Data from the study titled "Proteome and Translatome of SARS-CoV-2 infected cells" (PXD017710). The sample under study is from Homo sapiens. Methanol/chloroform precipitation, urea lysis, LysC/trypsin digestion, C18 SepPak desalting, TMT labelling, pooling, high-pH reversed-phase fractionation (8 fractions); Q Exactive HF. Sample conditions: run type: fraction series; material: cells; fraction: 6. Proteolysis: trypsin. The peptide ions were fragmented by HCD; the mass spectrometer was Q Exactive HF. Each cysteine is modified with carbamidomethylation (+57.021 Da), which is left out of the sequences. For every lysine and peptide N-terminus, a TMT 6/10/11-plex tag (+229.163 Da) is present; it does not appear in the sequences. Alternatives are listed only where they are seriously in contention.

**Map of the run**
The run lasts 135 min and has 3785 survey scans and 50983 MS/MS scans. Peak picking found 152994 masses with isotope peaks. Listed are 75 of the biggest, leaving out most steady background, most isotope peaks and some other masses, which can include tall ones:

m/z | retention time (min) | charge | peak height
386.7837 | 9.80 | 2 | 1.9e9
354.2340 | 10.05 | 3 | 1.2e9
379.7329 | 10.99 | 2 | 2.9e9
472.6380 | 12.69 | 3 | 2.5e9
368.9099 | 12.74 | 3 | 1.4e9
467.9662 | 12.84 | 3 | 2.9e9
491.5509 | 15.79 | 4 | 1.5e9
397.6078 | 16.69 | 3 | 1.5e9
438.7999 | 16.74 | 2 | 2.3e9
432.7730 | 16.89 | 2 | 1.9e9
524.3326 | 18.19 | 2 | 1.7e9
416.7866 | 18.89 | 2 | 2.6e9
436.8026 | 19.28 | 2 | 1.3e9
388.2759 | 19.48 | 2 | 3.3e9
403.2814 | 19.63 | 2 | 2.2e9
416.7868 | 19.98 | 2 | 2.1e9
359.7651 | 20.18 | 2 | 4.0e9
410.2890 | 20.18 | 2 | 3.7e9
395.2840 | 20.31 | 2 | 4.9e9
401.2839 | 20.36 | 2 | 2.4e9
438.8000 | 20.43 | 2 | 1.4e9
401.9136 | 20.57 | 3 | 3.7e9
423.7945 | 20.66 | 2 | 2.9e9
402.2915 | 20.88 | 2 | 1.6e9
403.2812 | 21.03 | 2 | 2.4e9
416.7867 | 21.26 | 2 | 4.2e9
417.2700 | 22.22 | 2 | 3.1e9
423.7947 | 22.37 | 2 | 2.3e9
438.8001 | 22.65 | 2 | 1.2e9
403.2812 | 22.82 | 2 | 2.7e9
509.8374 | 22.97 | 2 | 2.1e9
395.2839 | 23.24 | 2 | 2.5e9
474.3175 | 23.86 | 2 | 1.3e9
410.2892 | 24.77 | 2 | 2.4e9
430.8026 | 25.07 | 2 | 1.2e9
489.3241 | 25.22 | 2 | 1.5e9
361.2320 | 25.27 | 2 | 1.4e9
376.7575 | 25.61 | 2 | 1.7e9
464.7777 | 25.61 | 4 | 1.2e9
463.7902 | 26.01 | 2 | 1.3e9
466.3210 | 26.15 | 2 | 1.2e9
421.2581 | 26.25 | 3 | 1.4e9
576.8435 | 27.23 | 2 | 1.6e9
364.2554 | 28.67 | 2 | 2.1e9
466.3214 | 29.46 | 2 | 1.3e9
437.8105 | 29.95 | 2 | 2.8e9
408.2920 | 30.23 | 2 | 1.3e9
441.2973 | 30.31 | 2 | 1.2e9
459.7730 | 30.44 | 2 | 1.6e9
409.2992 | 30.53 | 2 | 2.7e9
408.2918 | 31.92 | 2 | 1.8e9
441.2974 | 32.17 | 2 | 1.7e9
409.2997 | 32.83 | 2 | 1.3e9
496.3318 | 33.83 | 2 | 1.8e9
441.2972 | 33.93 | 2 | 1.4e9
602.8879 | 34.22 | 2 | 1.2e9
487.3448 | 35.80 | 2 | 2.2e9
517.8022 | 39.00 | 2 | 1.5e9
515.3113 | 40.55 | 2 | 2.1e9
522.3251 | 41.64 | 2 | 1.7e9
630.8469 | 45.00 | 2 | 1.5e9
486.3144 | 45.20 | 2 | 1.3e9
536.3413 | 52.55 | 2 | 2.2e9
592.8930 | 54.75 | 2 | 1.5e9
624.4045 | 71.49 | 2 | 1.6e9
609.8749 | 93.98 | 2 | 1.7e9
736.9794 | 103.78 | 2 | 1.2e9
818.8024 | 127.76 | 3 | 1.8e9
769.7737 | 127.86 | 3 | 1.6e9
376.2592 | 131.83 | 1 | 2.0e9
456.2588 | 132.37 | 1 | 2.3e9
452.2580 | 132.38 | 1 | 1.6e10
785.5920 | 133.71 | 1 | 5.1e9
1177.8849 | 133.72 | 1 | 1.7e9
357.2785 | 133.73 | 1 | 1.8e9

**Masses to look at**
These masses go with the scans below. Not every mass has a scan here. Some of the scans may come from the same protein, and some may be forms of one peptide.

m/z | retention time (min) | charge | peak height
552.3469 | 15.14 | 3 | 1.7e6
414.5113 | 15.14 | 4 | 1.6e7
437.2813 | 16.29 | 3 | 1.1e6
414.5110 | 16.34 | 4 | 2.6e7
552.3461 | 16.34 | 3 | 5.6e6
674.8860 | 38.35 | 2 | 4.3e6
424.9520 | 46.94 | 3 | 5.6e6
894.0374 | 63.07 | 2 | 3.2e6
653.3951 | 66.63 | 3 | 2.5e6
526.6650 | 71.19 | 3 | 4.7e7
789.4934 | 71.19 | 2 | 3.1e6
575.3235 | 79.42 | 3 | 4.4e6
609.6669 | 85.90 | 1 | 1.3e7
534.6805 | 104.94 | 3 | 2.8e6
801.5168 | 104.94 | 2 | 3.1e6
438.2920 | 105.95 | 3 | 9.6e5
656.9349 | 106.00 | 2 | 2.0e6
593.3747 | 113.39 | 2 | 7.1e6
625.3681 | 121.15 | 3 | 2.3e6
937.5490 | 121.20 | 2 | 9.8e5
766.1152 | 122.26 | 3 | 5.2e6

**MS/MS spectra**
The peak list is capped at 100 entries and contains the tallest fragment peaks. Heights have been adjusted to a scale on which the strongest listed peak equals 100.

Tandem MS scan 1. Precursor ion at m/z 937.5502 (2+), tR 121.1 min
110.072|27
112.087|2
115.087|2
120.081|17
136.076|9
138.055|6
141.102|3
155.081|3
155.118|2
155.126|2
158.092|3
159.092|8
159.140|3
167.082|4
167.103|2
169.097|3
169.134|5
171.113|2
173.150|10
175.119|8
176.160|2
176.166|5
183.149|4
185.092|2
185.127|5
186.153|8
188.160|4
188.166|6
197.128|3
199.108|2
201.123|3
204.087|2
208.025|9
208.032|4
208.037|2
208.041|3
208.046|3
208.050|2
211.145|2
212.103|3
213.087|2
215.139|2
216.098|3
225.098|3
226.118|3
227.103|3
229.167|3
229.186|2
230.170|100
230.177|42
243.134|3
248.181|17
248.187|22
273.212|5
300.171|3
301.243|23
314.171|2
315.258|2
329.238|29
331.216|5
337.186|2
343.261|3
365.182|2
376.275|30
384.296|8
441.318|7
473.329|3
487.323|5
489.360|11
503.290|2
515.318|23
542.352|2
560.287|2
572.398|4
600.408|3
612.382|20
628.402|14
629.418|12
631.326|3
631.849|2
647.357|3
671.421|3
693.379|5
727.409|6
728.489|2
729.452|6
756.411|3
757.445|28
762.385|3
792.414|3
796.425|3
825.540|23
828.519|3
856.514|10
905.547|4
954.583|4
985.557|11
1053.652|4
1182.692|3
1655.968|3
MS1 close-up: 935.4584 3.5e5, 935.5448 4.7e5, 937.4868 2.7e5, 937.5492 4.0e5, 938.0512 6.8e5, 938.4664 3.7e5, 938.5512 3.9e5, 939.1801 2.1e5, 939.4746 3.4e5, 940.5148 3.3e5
Peak labels: 376.28 y1 +K, 489.36 y2 +L, 329.24 b1 +V, 515.32 b2 +W, 628.40 b3 +L, 757.45 b4 +E, 856.51 b5 +V, 985.56 b6 +E, 572.40 y3-CH4SO, 629.42 y4-CH4SO, 728.49 y5-CH4SO, 825.54 y6-CH4SO, 954.58 y7-CH4SO, 1053.65 y8-CH4SO, 1182.69 y9-CH4SO, 301.24 a1, 487.32 a2, 600.41 a3, 729.45 a4, 828.52 a5, 905.55 precursor-CH4SO++, 159.09 Imm-W, 230.17 whole tag
Hits: {"VWLEVEPVGM[Oxidation]LK": "confident"}
Source protein: Cell surface glycoprotein MUC18 (MCAM, P43121)

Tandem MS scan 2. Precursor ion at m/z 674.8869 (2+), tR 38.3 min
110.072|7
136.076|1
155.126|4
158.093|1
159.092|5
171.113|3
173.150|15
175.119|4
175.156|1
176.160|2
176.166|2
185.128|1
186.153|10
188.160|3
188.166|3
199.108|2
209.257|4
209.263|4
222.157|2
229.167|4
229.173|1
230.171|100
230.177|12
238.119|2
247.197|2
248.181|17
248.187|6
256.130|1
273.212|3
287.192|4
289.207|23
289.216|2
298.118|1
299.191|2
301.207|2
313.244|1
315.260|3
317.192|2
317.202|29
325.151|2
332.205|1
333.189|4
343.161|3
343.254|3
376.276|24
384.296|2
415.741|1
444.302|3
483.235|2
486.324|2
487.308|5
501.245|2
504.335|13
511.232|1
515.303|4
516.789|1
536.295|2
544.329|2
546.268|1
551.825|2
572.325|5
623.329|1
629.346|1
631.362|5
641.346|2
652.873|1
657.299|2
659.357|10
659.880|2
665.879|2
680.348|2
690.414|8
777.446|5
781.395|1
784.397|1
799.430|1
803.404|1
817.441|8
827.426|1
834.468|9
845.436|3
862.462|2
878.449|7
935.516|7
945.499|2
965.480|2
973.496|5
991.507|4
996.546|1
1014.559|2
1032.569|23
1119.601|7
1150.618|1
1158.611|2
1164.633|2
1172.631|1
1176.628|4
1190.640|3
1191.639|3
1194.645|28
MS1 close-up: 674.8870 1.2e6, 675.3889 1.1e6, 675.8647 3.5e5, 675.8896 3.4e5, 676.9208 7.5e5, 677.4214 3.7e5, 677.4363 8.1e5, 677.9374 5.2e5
Peak labels: 376.28 y1 +K, 504.34 y2 +Q, 690.41 y3 +W, 777.45 y4 +S, 834.47 y5 +G, 935.52 y6 +T, 1032.57 y7 +P, 516.79 y7++, 317.20 b1 +S, 515.30 b3 +PT, 572.33 b4 +G, 659.36 b5 +S, 845.44 b6 +W, 973.50 b7 +Q, 486.32 y2-H2O, 817.44 y5-NH3, 1014.56 y7-H2O, 641.35 b5-H2O, 827.43 b6-H2O, 289.21 a1, 487.31 a3, 544.33 a4, 631.36 a5, 945.50 a7, 665.88 precursor-H2O++, 238.12 internal-PTG-H2O, 256.13 internal-PTG, 343.16 internal-PTGS, 657.30 internal-PTGSWQ, 159.09 Imm-W, 230.17 whole tag
Hits: {"SPTGSWQK": "confident"}
Source protein: Prostaglandin F2 receptor negative regulator (PTGFRN, Q9P2B2)

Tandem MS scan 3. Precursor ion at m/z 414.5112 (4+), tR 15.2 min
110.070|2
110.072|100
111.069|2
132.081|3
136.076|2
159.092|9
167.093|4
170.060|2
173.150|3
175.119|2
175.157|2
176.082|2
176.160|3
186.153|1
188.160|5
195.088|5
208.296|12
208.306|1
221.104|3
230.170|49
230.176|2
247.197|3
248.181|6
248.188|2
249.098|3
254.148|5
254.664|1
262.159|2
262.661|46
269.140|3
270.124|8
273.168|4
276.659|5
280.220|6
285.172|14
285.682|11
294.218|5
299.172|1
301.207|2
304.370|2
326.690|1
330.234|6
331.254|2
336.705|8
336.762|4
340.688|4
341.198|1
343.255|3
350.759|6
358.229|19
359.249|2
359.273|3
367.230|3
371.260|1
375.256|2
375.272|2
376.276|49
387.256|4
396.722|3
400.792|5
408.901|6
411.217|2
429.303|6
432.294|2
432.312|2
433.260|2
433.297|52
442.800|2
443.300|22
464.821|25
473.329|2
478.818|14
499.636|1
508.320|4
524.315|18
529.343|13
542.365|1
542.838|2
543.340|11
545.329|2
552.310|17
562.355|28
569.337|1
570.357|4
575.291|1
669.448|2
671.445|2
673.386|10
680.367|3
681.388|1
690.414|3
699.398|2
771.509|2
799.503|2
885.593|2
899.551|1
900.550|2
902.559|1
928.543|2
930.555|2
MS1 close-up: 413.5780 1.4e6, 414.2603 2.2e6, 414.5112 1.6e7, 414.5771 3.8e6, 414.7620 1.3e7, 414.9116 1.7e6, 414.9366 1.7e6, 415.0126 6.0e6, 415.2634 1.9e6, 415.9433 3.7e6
Peak labels: 376.28 y1 +K, 433.30 y2 +G, 570.36 y3 +H, 285.68 y3++, 699.40 y4 +E, 294.22 b1++ +K, 350.76 b2++ +L, 885.59 b4 +QG, 443.30 b4++, 478.82 b5++ +A, 543.34 b6++ +E, 359.25 y1-NH3, 681.39 y4-H2O, 341.20 y4-H2O++, 299.17 internal-LQG, 110.07 Imm-H, 230.17 whole tag
Hits: {"KLQGAEHGK": "confident"}
Source protein: Cytoplasmic dynein 1 light intermediate chain 2 (DYNC1LI2, O43237)

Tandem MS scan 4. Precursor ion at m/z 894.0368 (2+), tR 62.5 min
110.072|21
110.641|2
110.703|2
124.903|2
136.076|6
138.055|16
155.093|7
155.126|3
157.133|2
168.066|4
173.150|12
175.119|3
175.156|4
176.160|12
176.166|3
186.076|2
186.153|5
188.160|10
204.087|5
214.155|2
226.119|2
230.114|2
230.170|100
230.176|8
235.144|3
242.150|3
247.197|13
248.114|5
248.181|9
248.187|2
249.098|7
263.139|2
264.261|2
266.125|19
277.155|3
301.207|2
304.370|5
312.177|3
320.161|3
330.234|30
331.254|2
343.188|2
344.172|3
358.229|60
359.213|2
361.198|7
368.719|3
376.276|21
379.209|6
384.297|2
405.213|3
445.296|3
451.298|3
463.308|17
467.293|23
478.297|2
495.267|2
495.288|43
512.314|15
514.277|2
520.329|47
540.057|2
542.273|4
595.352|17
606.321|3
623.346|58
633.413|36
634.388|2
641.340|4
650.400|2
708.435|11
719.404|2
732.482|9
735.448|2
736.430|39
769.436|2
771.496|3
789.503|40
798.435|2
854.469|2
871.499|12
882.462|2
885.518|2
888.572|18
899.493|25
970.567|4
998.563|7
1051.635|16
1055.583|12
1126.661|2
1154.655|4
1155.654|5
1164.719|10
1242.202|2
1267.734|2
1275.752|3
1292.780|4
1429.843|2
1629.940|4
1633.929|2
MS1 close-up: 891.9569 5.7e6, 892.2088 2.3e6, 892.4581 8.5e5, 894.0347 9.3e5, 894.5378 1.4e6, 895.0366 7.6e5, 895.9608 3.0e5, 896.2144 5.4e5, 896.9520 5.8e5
Peak labels: 376.28 y1 +K, 463.31 y2 +S, 520.33 y3 +G, 633.41 y4 +L, 732.48 y5 +V, 789.50 y6 +G, 888.57 y7 +V, 1051.64 y8 +Y, 1164.72 y9 +L, 1292.78 y10 +Q, 1429.84 y11 +H, 358.23 b1 +Q, 495.29 b2 +H, 623.35 b3 +Q, 736.43 b4 +L, 899.49 b5 +Y, 998.56 b6 +V, 1055.58 b7 +G, 1154.66 b8 +V, 1267.73 b9 +L, 445.30 y2-H2O, 771.50 y6-H2O, 1275.75 y10-NH3, 606.32 b3-NH3, 719.40 b4-NH3, 882.46 b5-NH3, 330.23 a1, 467.29 a2, 595.35 a3, 708.44 a4, 871.50 a5, 970.57 a6, 1126.66 a8, 885.52 precursor-NH3++, 214.16 internal-QL-CO, 235.14 internal-YV-CO, 242.15 internal-QL, 263.14 internal-YV, 266.13 internal-HQ, 277.16 internal-LY, 320.16 internal-YVG, 379.21 internal-HQL, 405.21 internal-QLY, 542.27 internal-HQLY, 110.07 Imm-H, 136.08 Imm-Y, 230.17 whole tag, 1155.65 b8 13C
Hits: {"QHQLYVGVLGSK": "confident"}
Source protein: N(G),N(G)-dimethylarginine dimethylaminohydrolase 1 (DDAH1, O94760)

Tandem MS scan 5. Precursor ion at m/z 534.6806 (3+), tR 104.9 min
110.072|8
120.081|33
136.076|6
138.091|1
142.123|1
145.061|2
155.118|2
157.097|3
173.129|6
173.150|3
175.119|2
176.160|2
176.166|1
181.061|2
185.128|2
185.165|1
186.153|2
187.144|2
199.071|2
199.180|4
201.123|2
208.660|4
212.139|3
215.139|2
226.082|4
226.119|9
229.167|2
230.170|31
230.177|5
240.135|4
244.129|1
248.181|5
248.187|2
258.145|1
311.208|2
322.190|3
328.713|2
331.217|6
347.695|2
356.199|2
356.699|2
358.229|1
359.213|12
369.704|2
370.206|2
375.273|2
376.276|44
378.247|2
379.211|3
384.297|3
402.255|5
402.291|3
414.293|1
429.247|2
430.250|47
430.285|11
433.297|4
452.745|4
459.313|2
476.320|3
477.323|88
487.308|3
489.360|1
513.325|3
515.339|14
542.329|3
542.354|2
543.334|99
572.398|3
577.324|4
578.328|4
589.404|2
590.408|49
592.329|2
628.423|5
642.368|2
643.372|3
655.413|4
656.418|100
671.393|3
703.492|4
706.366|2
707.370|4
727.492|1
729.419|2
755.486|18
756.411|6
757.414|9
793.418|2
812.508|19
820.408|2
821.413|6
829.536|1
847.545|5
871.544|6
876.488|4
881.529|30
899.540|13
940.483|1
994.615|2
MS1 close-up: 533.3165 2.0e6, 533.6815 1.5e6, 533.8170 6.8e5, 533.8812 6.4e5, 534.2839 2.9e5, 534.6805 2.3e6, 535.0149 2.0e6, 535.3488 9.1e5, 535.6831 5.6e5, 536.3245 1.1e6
Peak labels: 376.28 y1 +K, 477.32 y2 +T, 590.41 y3 +I, 703.49 y4 +I, 847.55 y6 +GS, 359.21 b1 +E, 430.25 b2 +A, 543.33 b3 +I, 656.42 b4 +I, 755.49 b5 +V, 812.51 b6 +G, 899.54 b7 +S, 459.31 y2-H2O, 572.40 y3-H2O, 829.54 y6-H2O, 881.53 b7-H2O, 994.62 b8-H2O, 331.22 a1, 402.26 a2, 515.34 a3, 628.42 a4, 727.49 a5, 871.54 a7, 145.06 internal-GS, 157.10 internal-VG, 173.13 internal-SI-CO, 185.13 internal-AI, 187.14 internal-IT-CO, 201.12 internal-SI, 215.14 internal-IT, 226.12 internal-VGS-H2O, 240.14 internal-GSI-H2O, 244.13 internal-VGS, 258.15 internal-GSI, 230.17 whole tag
Hits: {"EAIIVGSIITK": "confident"}
Source protein: Bystin (BYSL, Q13895)

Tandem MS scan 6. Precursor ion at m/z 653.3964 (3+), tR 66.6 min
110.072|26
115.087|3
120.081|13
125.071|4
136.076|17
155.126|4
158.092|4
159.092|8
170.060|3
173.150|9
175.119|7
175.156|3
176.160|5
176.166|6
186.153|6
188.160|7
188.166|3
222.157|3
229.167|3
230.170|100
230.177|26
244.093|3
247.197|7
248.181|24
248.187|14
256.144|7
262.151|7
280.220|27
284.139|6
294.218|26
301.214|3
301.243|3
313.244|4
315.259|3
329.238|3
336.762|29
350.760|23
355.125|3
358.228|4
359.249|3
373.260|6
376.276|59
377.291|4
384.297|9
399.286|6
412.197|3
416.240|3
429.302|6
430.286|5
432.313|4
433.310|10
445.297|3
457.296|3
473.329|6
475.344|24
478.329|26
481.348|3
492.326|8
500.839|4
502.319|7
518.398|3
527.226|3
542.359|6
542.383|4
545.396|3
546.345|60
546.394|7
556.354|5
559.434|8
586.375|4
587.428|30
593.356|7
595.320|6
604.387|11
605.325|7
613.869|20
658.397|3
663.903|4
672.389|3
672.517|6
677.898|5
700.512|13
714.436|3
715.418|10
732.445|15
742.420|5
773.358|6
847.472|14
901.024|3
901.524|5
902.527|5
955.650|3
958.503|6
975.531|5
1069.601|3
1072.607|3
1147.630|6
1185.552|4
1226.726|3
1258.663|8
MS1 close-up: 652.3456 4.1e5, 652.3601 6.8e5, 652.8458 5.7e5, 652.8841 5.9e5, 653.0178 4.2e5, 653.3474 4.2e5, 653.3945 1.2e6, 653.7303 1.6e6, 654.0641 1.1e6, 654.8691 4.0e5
Peak labels: 376.28 y1 +K, 475.34 y2 +V, 604.39 y3 +E, 732.45 y4 +Q, 847.47 y5 +D, 975.53 y6 +Q, 1258.66 y8 +PW, 587.43 b1 +K, 294.22 b1++, 700.51 b2 +L, 350.76 b2++, 399.29 b3++ +P, 492.33 b4++ +W, 556.35 b5++ +Q, 1226.73 b6 +D, 613.87 b6++, 677.90 b7++ +Q, 742.42 b8++ +E, 359.25 y1-NH3, 586.38 y3-H2O, 714.44 y4-H2O, 715.42 y4-NH3, 958.50 y6-NH3, 559.43 a1, 672.52 a2, 412.20 internal-PWQ, 527.23 internal-PWQD, 159.09 Imm-W, 230.17 whole tag
Hits: {"KLPWQDQEVK": "confident"}
Source protein: Regulator of nonsense transcripts 2 (UPF2, Q9HAU5)

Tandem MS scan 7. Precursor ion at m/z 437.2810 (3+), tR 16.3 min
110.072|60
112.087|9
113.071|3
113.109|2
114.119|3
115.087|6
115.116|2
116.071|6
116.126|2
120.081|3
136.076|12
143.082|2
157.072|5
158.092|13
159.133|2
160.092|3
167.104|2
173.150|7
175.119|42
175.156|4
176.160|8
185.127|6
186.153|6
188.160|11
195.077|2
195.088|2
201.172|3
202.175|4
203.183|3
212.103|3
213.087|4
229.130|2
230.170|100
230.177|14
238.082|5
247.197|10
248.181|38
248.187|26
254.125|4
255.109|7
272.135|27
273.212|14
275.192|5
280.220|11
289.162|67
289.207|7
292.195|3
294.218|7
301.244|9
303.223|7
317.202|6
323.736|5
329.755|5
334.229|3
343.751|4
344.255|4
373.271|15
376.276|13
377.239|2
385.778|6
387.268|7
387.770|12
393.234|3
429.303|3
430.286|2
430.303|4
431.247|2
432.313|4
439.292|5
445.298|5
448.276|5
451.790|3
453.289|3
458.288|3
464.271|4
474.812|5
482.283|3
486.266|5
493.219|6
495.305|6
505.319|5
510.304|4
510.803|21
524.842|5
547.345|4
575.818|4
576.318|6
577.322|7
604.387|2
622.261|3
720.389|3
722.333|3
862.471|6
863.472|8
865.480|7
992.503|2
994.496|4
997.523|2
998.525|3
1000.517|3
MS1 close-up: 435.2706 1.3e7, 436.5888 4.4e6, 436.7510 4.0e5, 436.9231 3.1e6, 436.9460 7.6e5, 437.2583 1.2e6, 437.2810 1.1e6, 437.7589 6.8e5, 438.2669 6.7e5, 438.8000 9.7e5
Peak labels: -
Hits: no peptide assigned

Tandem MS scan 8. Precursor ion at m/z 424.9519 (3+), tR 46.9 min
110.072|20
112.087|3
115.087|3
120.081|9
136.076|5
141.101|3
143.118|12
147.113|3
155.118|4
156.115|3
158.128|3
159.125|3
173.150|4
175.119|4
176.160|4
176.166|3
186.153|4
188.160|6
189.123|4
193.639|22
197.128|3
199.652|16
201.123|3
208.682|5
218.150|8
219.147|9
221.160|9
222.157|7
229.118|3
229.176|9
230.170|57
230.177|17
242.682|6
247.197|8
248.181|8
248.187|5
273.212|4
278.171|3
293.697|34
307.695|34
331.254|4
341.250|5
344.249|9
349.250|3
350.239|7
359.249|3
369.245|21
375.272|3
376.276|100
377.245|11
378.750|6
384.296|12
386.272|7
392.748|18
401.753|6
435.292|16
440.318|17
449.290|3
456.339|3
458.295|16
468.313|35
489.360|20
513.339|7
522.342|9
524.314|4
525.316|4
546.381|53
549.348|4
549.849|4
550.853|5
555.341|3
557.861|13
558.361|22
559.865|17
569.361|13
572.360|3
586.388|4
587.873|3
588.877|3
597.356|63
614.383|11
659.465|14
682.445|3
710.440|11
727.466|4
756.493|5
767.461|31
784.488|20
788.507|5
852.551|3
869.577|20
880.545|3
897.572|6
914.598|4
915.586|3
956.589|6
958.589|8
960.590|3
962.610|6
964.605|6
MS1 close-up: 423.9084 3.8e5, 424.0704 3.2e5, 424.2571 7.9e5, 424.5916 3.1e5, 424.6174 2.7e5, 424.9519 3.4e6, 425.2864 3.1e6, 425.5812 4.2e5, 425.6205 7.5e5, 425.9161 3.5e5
Peak labels: 376.28 y1 +K, 489.36 y2 +I, 546.38 y3 +G, 659.47 y4 +L, 788.51 y5 +E, 386.27 b1 +R, 193.64 b1++, 614.38 b3 +VE, 307.70 b3++, 727.47 b4 +L, 784.49 b5 +G, 392.75 b5++, 897.57 b6 +I, 449.29 b6++, 359.25 y1-NH3, 468.31 b2-NH3, 597.36 b3-NH3, 710.44 b4-NH3, 767.46 b5-NH3, 880.55 b6-NH3, 586.39 a3, 756.49 a5, 869.58 a6, 201.12 internal-VE-CO, 229.12 internal-VE, 112.09 Imm-R-NH3, 230.17 whole tag
Hits: {"RVELGIK": "confident"}
Source protein: Synergin gamma (SYNRG, Q9UMZ2)

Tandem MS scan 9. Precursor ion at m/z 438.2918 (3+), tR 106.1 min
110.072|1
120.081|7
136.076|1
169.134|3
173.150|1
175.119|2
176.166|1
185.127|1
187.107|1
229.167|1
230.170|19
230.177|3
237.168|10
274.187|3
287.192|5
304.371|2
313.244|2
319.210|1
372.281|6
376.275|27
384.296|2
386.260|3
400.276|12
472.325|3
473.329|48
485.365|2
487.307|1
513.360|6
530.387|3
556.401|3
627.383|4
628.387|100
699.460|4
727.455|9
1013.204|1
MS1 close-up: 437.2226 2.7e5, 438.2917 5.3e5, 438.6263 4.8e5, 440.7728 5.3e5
Peak labels: 376.28 y1 +K, 473.33 y2 +P, 237.17 y2++, 287.19 b1 +G, 400.28 b2 +L, 513.36 b3 +L, 628.39 b4 +D, 727.46 b5 +V, 372.28 a2, 485.37 a3, 699.46 a5, 230.17 whole tag
Hits: {"GLLDVLPK": "confident"}
Source protein: E3 ubiquitin-protein ligase UBR5 (UBR5, O95071)

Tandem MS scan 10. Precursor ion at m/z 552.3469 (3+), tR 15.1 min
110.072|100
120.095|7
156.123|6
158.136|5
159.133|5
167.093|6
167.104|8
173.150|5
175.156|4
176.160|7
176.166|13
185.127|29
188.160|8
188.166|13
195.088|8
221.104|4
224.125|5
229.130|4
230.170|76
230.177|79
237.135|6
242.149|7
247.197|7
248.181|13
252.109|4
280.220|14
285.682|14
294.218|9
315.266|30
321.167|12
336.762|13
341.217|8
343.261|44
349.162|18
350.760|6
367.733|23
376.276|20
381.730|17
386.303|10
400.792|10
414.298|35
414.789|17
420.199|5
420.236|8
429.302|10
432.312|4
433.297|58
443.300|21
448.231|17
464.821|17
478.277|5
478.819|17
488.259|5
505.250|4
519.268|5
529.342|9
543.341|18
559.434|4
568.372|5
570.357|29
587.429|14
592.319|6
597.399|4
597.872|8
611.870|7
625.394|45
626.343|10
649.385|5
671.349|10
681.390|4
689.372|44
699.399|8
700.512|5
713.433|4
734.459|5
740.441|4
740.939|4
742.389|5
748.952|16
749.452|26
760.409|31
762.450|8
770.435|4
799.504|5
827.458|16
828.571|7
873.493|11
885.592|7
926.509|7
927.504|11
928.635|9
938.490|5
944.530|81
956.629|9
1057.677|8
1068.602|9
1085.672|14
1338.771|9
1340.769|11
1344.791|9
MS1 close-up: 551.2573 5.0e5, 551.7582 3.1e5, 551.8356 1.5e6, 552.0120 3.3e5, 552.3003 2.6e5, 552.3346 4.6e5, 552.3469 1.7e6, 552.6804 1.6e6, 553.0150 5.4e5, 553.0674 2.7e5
The same neutral mass as scan 3, in a different charge state and at about the same time. The peaks in common include scan 3's b4++, b5++, b6++, y1, y2, y3, y3++ and y4.
Peak labels: 376.28 y1 +K, 433.30 y2 +G, 570.36 y3 +H, 285.68 y3++, 699.40 y4 +E, 770.44 y5 +A, 827.46 y6 +G, 1068.60 y8 +LQ, 587.43 b1 +K, 294.22 b1++, 700.51 b2 +L, 350.76 b2++, 828.57 b3 +Q, 414.79 b3++, 885.59 b4 +G, 443.30 b4++, 956.63 b5 +A, 478.82 b5++, 1085.67 b6 +E, 543.34 b6++, 611.87 b7++ +H, 681.39 y4-H2O, 938.49 y7-NH3, 559.43 a1, 928.64 a5, 1057.68 a6, 110.07 Imm-H, 230.17 whole tag
Hits: {"KLQGAEHGK": "confident"}
Source protein: Cytoplasmic dynein 1 light intermediate chain 2 (DYNC1LI2, O43237)

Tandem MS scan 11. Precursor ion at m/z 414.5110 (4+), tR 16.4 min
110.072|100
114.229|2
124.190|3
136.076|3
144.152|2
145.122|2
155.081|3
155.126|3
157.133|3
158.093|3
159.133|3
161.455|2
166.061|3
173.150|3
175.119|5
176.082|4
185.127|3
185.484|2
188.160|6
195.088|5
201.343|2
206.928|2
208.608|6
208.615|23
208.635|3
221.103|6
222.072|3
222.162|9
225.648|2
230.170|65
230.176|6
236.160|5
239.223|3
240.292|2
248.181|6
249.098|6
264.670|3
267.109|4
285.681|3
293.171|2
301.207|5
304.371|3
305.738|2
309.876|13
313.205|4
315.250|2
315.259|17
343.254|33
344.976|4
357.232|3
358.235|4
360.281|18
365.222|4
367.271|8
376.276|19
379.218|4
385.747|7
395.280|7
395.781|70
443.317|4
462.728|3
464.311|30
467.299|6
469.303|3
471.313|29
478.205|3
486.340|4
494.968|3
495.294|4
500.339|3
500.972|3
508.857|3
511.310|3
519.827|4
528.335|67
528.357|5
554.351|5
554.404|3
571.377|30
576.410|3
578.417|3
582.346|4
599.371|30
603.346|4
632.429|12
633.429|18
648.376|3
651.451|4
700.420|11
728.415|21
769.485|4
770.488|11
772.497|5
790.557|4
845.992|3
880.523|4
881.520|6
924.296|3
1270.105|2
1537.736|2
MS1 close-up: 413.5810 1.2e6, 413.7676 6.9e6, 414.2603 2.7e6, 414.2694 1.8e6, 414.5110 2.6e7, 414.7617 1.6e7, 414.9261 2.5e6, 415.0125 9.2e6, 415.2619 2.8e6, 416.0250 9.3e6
Peak labels: 376.28 y1 +K, 367.27 y2++ +K, 790.56 y3 +G, 395.78 y3++, 464.31 y4++ +H, 309.88 y4+++, 343.25 b1 +L, 471.31 b2 +Q, 528.34 b3 +G, 599.37 b4 +A, 728.42 b5 +E, 519.83 y5-H2O++, 648.38 y8-NH3++, 511.31 b3-NH3, 582.35 b4-NH3, 315.26 a1, 443.32 a2, 500.34 a3, 571.38 a4, 700.42 a5, 195.09 internal-HG, 249.10 internal-EH-H2O, 267.11 internal-EH, 110.07 Imm-H, 230.17 whole tag
Hits: {"LQGAEHGKK": "confident"}
Source protein: Cytoplasmic dynein 1 light intermediate chain 2 (DYNC1LI2, O43237)

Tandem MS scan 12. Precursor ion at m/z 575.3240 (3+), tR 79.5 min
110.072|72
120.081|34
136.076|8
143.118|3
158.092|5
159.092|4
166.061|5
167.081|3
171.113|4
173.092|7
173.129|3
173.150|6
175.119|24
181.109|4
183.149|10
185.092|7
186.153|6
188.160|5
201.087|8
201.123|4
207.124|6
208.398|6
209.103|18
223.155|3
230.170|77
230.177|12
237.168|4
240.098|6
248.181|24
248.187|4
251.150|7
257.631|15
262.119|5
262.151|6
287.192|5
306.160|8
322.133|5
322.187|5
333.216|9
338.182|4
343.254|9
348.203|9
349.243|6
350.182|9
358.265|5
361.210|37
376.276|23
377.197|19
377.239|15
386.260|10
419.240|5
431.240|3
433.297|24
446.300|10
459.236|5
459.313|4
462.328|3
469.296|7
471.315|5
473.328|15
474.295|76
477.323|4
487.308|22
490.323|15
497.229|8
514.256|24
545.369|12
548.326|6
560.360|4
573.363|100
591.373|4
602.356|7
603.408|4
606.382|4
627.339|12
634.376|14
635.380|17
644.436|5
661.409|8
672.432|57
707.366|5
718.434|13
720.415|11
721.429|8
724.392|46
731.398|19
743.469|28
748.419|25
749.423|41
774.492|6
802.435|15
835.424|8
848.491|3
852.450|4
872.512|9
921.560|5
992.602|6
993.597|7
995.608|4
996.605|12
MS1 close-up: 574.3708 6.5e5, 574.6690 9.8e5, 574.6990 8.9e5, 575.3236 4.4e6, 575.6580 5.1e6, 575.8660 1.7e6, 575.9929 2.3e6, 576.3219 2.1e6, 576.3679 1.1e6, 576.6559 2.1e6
Peak labels: 175.12 y1 +R, 306.16 y2 +M, 377.20 y3 +A, 514.26 y4 +H, 257.63 y4++, 627.34 y5 +L, 724.39 y6 +P, 852.45 y7 +Q, 361.21 b1 +M, 474.30 b2 +L, 573.36 b3 +V, 672.43 b4 +V, 743.47 b5 +A, 872.51 b6 +E, 158.09 y1-NH3, 497.23 y4-NH3, 707.37 y6-NH3, 835.42 y7-NH3, 333.22 a1, 446.30 a2, 545.37 a3, 644.44 a4, 143.12 internal-VA-CO, 171.11 internal-VA, 173.09 internal-AE-CO, 181.11 internal-HA-CO, 201.09 internal-AE, 209.10 internal-HA, 223.16 internal-LH-CO, 251.15 internal-LH, 322.19 internal-LHA, 348.20 internal-PLH, 419.24 internal-PLHA, 110.07 Imm-H, 230.17 whole tag
Hits: {"MLVVAEQPLHAMR": "confident"}
Source protein: E3 ubiquitin-protein ligase UBR5 (UBR5, O95071)

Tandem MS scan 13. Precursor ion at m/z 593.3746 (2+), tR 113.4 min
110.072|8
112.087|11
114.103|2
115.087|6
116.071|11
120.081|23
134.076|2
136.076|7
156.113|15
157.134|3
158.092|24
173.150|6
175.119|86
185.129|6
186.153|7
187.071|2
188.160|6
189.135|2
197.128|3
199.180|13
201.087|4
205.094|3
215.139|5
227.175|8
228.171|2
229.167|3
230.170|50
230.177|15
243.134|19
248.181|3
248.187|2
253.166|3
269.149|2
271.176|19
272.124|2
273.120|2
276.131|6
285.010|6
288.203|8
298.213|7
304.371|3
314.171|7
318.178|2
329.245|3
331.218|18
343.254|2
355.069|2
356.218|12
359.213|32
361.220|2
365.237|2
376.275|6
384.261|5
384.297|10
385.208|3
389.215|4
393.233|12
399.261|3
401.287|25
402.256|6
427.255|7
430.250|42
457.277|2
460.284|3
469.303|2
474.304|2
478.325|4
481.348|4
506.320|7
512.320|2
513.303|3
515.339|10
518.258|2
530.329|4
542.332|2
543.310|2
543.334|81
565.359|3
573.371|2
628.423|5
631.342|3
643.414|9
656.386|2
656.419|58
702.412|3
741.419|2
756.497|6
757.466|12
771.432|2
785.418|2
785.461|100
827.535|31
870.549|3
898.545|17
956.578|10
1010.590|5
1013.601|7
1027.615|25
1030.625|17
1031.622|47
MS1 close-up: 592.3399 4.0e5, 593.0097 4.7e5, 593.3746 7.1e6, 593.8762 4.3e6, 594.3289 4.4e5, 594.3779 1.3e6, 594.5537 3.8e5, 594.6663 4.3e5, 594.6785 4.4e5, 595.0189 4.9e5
Peak labels: 175.12 y1 +R, 288.20 y2 +L, 401.29 y3 +L, 530.33 y4 +E, 643.41 y5 +L, 756.50 y6 +L, 827.54 y7 +A, 359.21 b1 +E, 430.25 b2 +A, 543.33 b3 +L, 656.42 b4 +L, 785.46 b5 +E, 898.55 b6 +L, 158.09 y1-NH3, 271.18 y2-NH3, 384.26 y3-NH3, 512.32 y4-H2O, 513.30 y4-NH3, 331.22 a1, 402.26 a2, 515.34 a3, 628.42 a4, 757.47 a5, 870.55 a6, 157.13 internal-AL-CO, 185.13 internal-AL, 199.18 internal-LL-CO, 215.14 internal-LE-CO, 227.18 internal-LL, 243.13 internal-LE, 298.21 internal-ALL, 356.22 internal-LLE, 427.26 internal-ALLE, 469.30 internal-LLEL, 112.09 Imm-R-NH3, 230.17 whole tag
Hits: {"EALLELLR": "confident"}
Source protein: Bystin (BYSL, Q13895)

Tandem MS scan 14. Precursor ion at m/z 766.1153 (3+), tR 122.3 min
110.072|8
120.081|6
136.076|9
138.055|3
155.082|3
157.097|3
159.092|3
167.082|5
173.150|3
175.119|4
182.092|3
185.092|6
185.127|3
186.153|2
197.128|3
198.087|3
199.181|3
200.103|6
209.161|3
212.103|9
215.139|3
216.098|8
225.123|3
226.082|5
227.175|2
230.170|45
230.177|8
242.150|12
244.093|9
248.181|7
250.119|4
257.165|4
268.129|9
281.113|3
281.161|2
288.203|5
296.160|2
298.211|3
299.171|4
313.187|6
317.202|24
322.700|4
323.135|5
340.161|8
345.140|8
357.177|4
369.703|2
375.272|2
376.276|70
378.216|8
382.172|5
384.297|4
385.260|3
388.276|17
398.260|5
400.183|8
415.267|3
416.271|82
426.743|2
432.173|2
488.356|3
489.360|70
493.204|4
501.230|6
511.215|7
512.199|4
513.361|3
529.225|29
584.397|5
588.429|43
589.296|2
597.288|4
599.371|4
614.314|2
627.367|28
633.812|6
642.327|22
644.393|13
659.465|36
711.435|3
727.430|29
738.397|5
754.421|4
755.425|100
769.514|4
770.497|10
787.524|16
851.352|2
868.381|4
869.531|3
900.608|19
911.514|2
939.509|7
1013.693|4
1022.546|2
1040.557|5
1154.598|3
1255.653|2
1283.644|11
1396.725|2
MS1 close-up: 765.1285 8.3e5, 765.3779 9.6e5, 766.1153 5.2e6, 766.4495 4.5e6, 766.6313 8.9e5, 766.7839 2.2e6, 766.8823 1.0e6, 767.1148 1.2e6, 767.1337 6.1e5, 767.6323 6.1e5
Peak labels: 376.28 y1 +K, 489.36 y2 +L, 588.43 y3 +V, 659.47 y4 +A, 787.52 y5 +Q, 900.61 y6 +L, 1013.69 y7 +I, 317.20 b1 +S, 416.27 b2 +V, 627.37 b4 +PN, 755.43 b5 +Q, 939.51 b7 +PS, 1040.56 b8 +T, 1154.60 b9 +N, 1283.64 b10 +E, 1396.73 b11 +I, 770.50 y5-NH3, 398.26 b2-H2O, 738.40 b5-NH3, 1022.55 b8-H2O, 388.28 a2, 599.37 a4, 727.43 a5, 911.51 a7, 1255.65 a10, 157.10 internal-PS-CO, 167.08 internal-PS-H2O, 185.09 internal-PS, 197.13 internal-VP, 198.09 internal-TN-H2O, 199.18 internal-IL-CO, 200.10 internal-QA, 212.10 internal-PN, 216.10 internal-TN, 226.08 internal-NE-H2O, 227.18 internal-IL, 242.15 internal-LQ, 244.09 internal-NE, 299.17 internal-QAV, 313.19 internal-LQA, 340.16 internal-PNQ, 345.14 internal-TNE, 357.18 internal-NEI, 400.18 internal-PSTN, 432.17 internal-STNE, 529.23 internal-PSTNE, 230.17 whole tag
Hits: {"SVPNQPSTNEILQAVLK": "confident"}
Source protein: Proteasome adapter and scaffold protein ECM29 (ECPAS, Q5VYK3)

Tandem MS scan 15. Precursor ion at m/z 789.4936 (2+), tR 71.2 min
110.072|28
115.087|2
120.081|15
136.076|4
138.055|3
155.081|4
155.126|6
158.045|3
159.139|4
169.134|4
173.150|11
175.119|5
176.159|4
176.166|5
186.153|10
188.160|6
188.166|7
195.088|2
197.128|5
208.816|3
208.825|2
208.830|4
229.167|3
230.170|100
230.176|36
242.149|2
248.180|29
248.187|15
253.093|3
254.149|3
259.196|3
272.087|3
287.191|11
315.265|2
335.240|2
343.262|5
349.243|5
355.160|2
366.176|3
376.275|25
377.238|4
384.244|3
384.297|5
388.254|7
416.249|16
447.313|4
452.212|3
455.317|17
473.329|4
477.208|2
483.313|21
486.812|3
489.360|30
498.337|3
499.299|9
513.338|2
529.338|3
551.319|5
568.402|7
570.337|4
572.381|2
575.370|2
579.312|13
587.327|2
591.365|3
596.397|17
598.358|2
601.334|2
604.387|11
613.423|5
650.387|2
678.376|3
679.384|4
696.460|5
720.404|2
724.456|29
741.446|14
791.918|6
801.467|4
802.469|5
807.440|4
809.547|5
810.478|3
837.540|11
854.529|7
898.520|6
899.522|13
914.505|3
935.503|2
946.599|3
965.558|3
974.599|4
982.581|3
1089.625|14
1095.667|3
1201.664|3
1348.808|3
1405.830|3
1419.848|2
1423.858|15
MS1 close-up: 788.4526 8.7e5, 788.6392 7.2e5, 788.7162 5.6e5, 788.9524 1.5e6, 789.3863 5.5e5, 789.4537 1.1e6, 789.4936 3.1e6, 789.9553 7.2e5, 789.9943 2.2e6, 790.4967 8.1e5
Peak labels: 376.28 y1 +K, 489.36 y2 +L, 604.39 y3 +D, 741.45 y4 +H, 854.53 y5 +L, 982.58 y6 +Q, 1095.67 y7 +L, 287.19 b1 +G, 384.24 b2 +P, 483.31 b3 +V, 596.40 b4 +L, 724.46 b5 +Q, 837.54 b6 +L, 974.60 b7 +H, 1089.63 b8 +D, 965.56 y6-NH3, 259.20 a1, 455.32 a3, 568.40 a4, 696.46 a5, 809.55 a6, 946.60 a7, 366.18 internal-LHD, 110.07 Imm-H, 230.17 whole tag
Hits: {"GPVLQLHDLK": "confident"}
Source protein: Cell surface glycoprotein MUC18 (MCAM, P43121)
Probably co-isolated: WYVPPEQAK (2+, m/z 788.45): 447.31 y2, 575.37 y3, 579.31 b2, 678.38 b3, 801.47 y5, 898.52 y6

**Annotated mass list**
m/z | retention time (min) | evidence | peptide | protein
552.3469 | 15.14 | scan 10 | KLQGAEHGK | DYNC1LI2
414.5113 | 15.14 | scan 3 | KLQGAEHGK | DYNC1LI2
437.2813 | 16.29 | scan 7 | no label | -
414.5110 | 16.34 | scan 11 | LQGAEHGKK | DYNC1LI2
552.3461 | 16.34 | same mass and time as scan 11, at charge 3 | LQGAEHGKK | DYNC1LI2
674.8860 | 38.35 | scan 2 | SPTGSWQK | PTGFRN
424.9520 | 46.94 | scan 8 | RVELGIK | SYNRG
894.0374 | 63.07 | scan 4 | QHQLYVGVLGSK | DDAH1
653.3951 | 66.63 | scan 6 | KLPWQDQEVK | UPF2
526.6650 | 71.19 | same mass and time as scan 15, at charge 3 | GPVLQLHDLK | MCAM
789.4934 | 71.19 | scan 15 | GPVLQLHDLK | MCAM
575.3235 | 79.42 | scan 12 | MLVVAEQPLHAMR | UBR5
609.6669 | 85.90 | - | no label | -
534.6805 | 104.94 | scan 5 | EAIIVGSIITK | BYSL
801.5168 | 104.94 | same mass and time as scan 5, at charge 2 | EAIIVGSIITK | BYSL
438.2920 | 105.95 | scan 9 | GLLDVLPK | UBR5
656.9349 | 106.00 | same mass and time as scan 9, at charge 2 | GLLDVLPK | UBR5
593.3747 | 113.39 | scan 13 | EALLELLR | BYSL
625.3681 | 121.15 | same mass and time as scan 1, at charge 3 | VWLEVEPVGM[Oxidation]LK | MCAM
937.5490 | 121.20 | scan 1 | VWLEVEPVGM[Oxidation]LK | MCAM
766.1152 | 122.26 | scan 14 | SVPNQPSTNEILQAVLK | ECPAS

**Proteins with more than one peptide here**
- Scans 1 and 15: 2 peptides of Cell surface glycoprotein MUC18 (MCAM, P43121). These scans cover residues 252-263 and 389-398 of its 646 residues.
- Scans 3, 10 and 11: 2 peptides of Cytoplasmic dynein 1 light intermediate chain 2 (DYNC1LI2, O43237). These scans cover residues 73-82 of its 492 residues.
- Scans 5 and 13: 2 peptides of Bystin (BYSL, Q13895). These scans cover residues 304-314 and 399-406 of its 437 residues.
- Scans 9 and 12: 2 peptides of E3 ubiquitin-protein ligase UBR5 (UBR5, O95071). These scans cover residues 2643-2655 and 2657-2664 of its 2799 residues.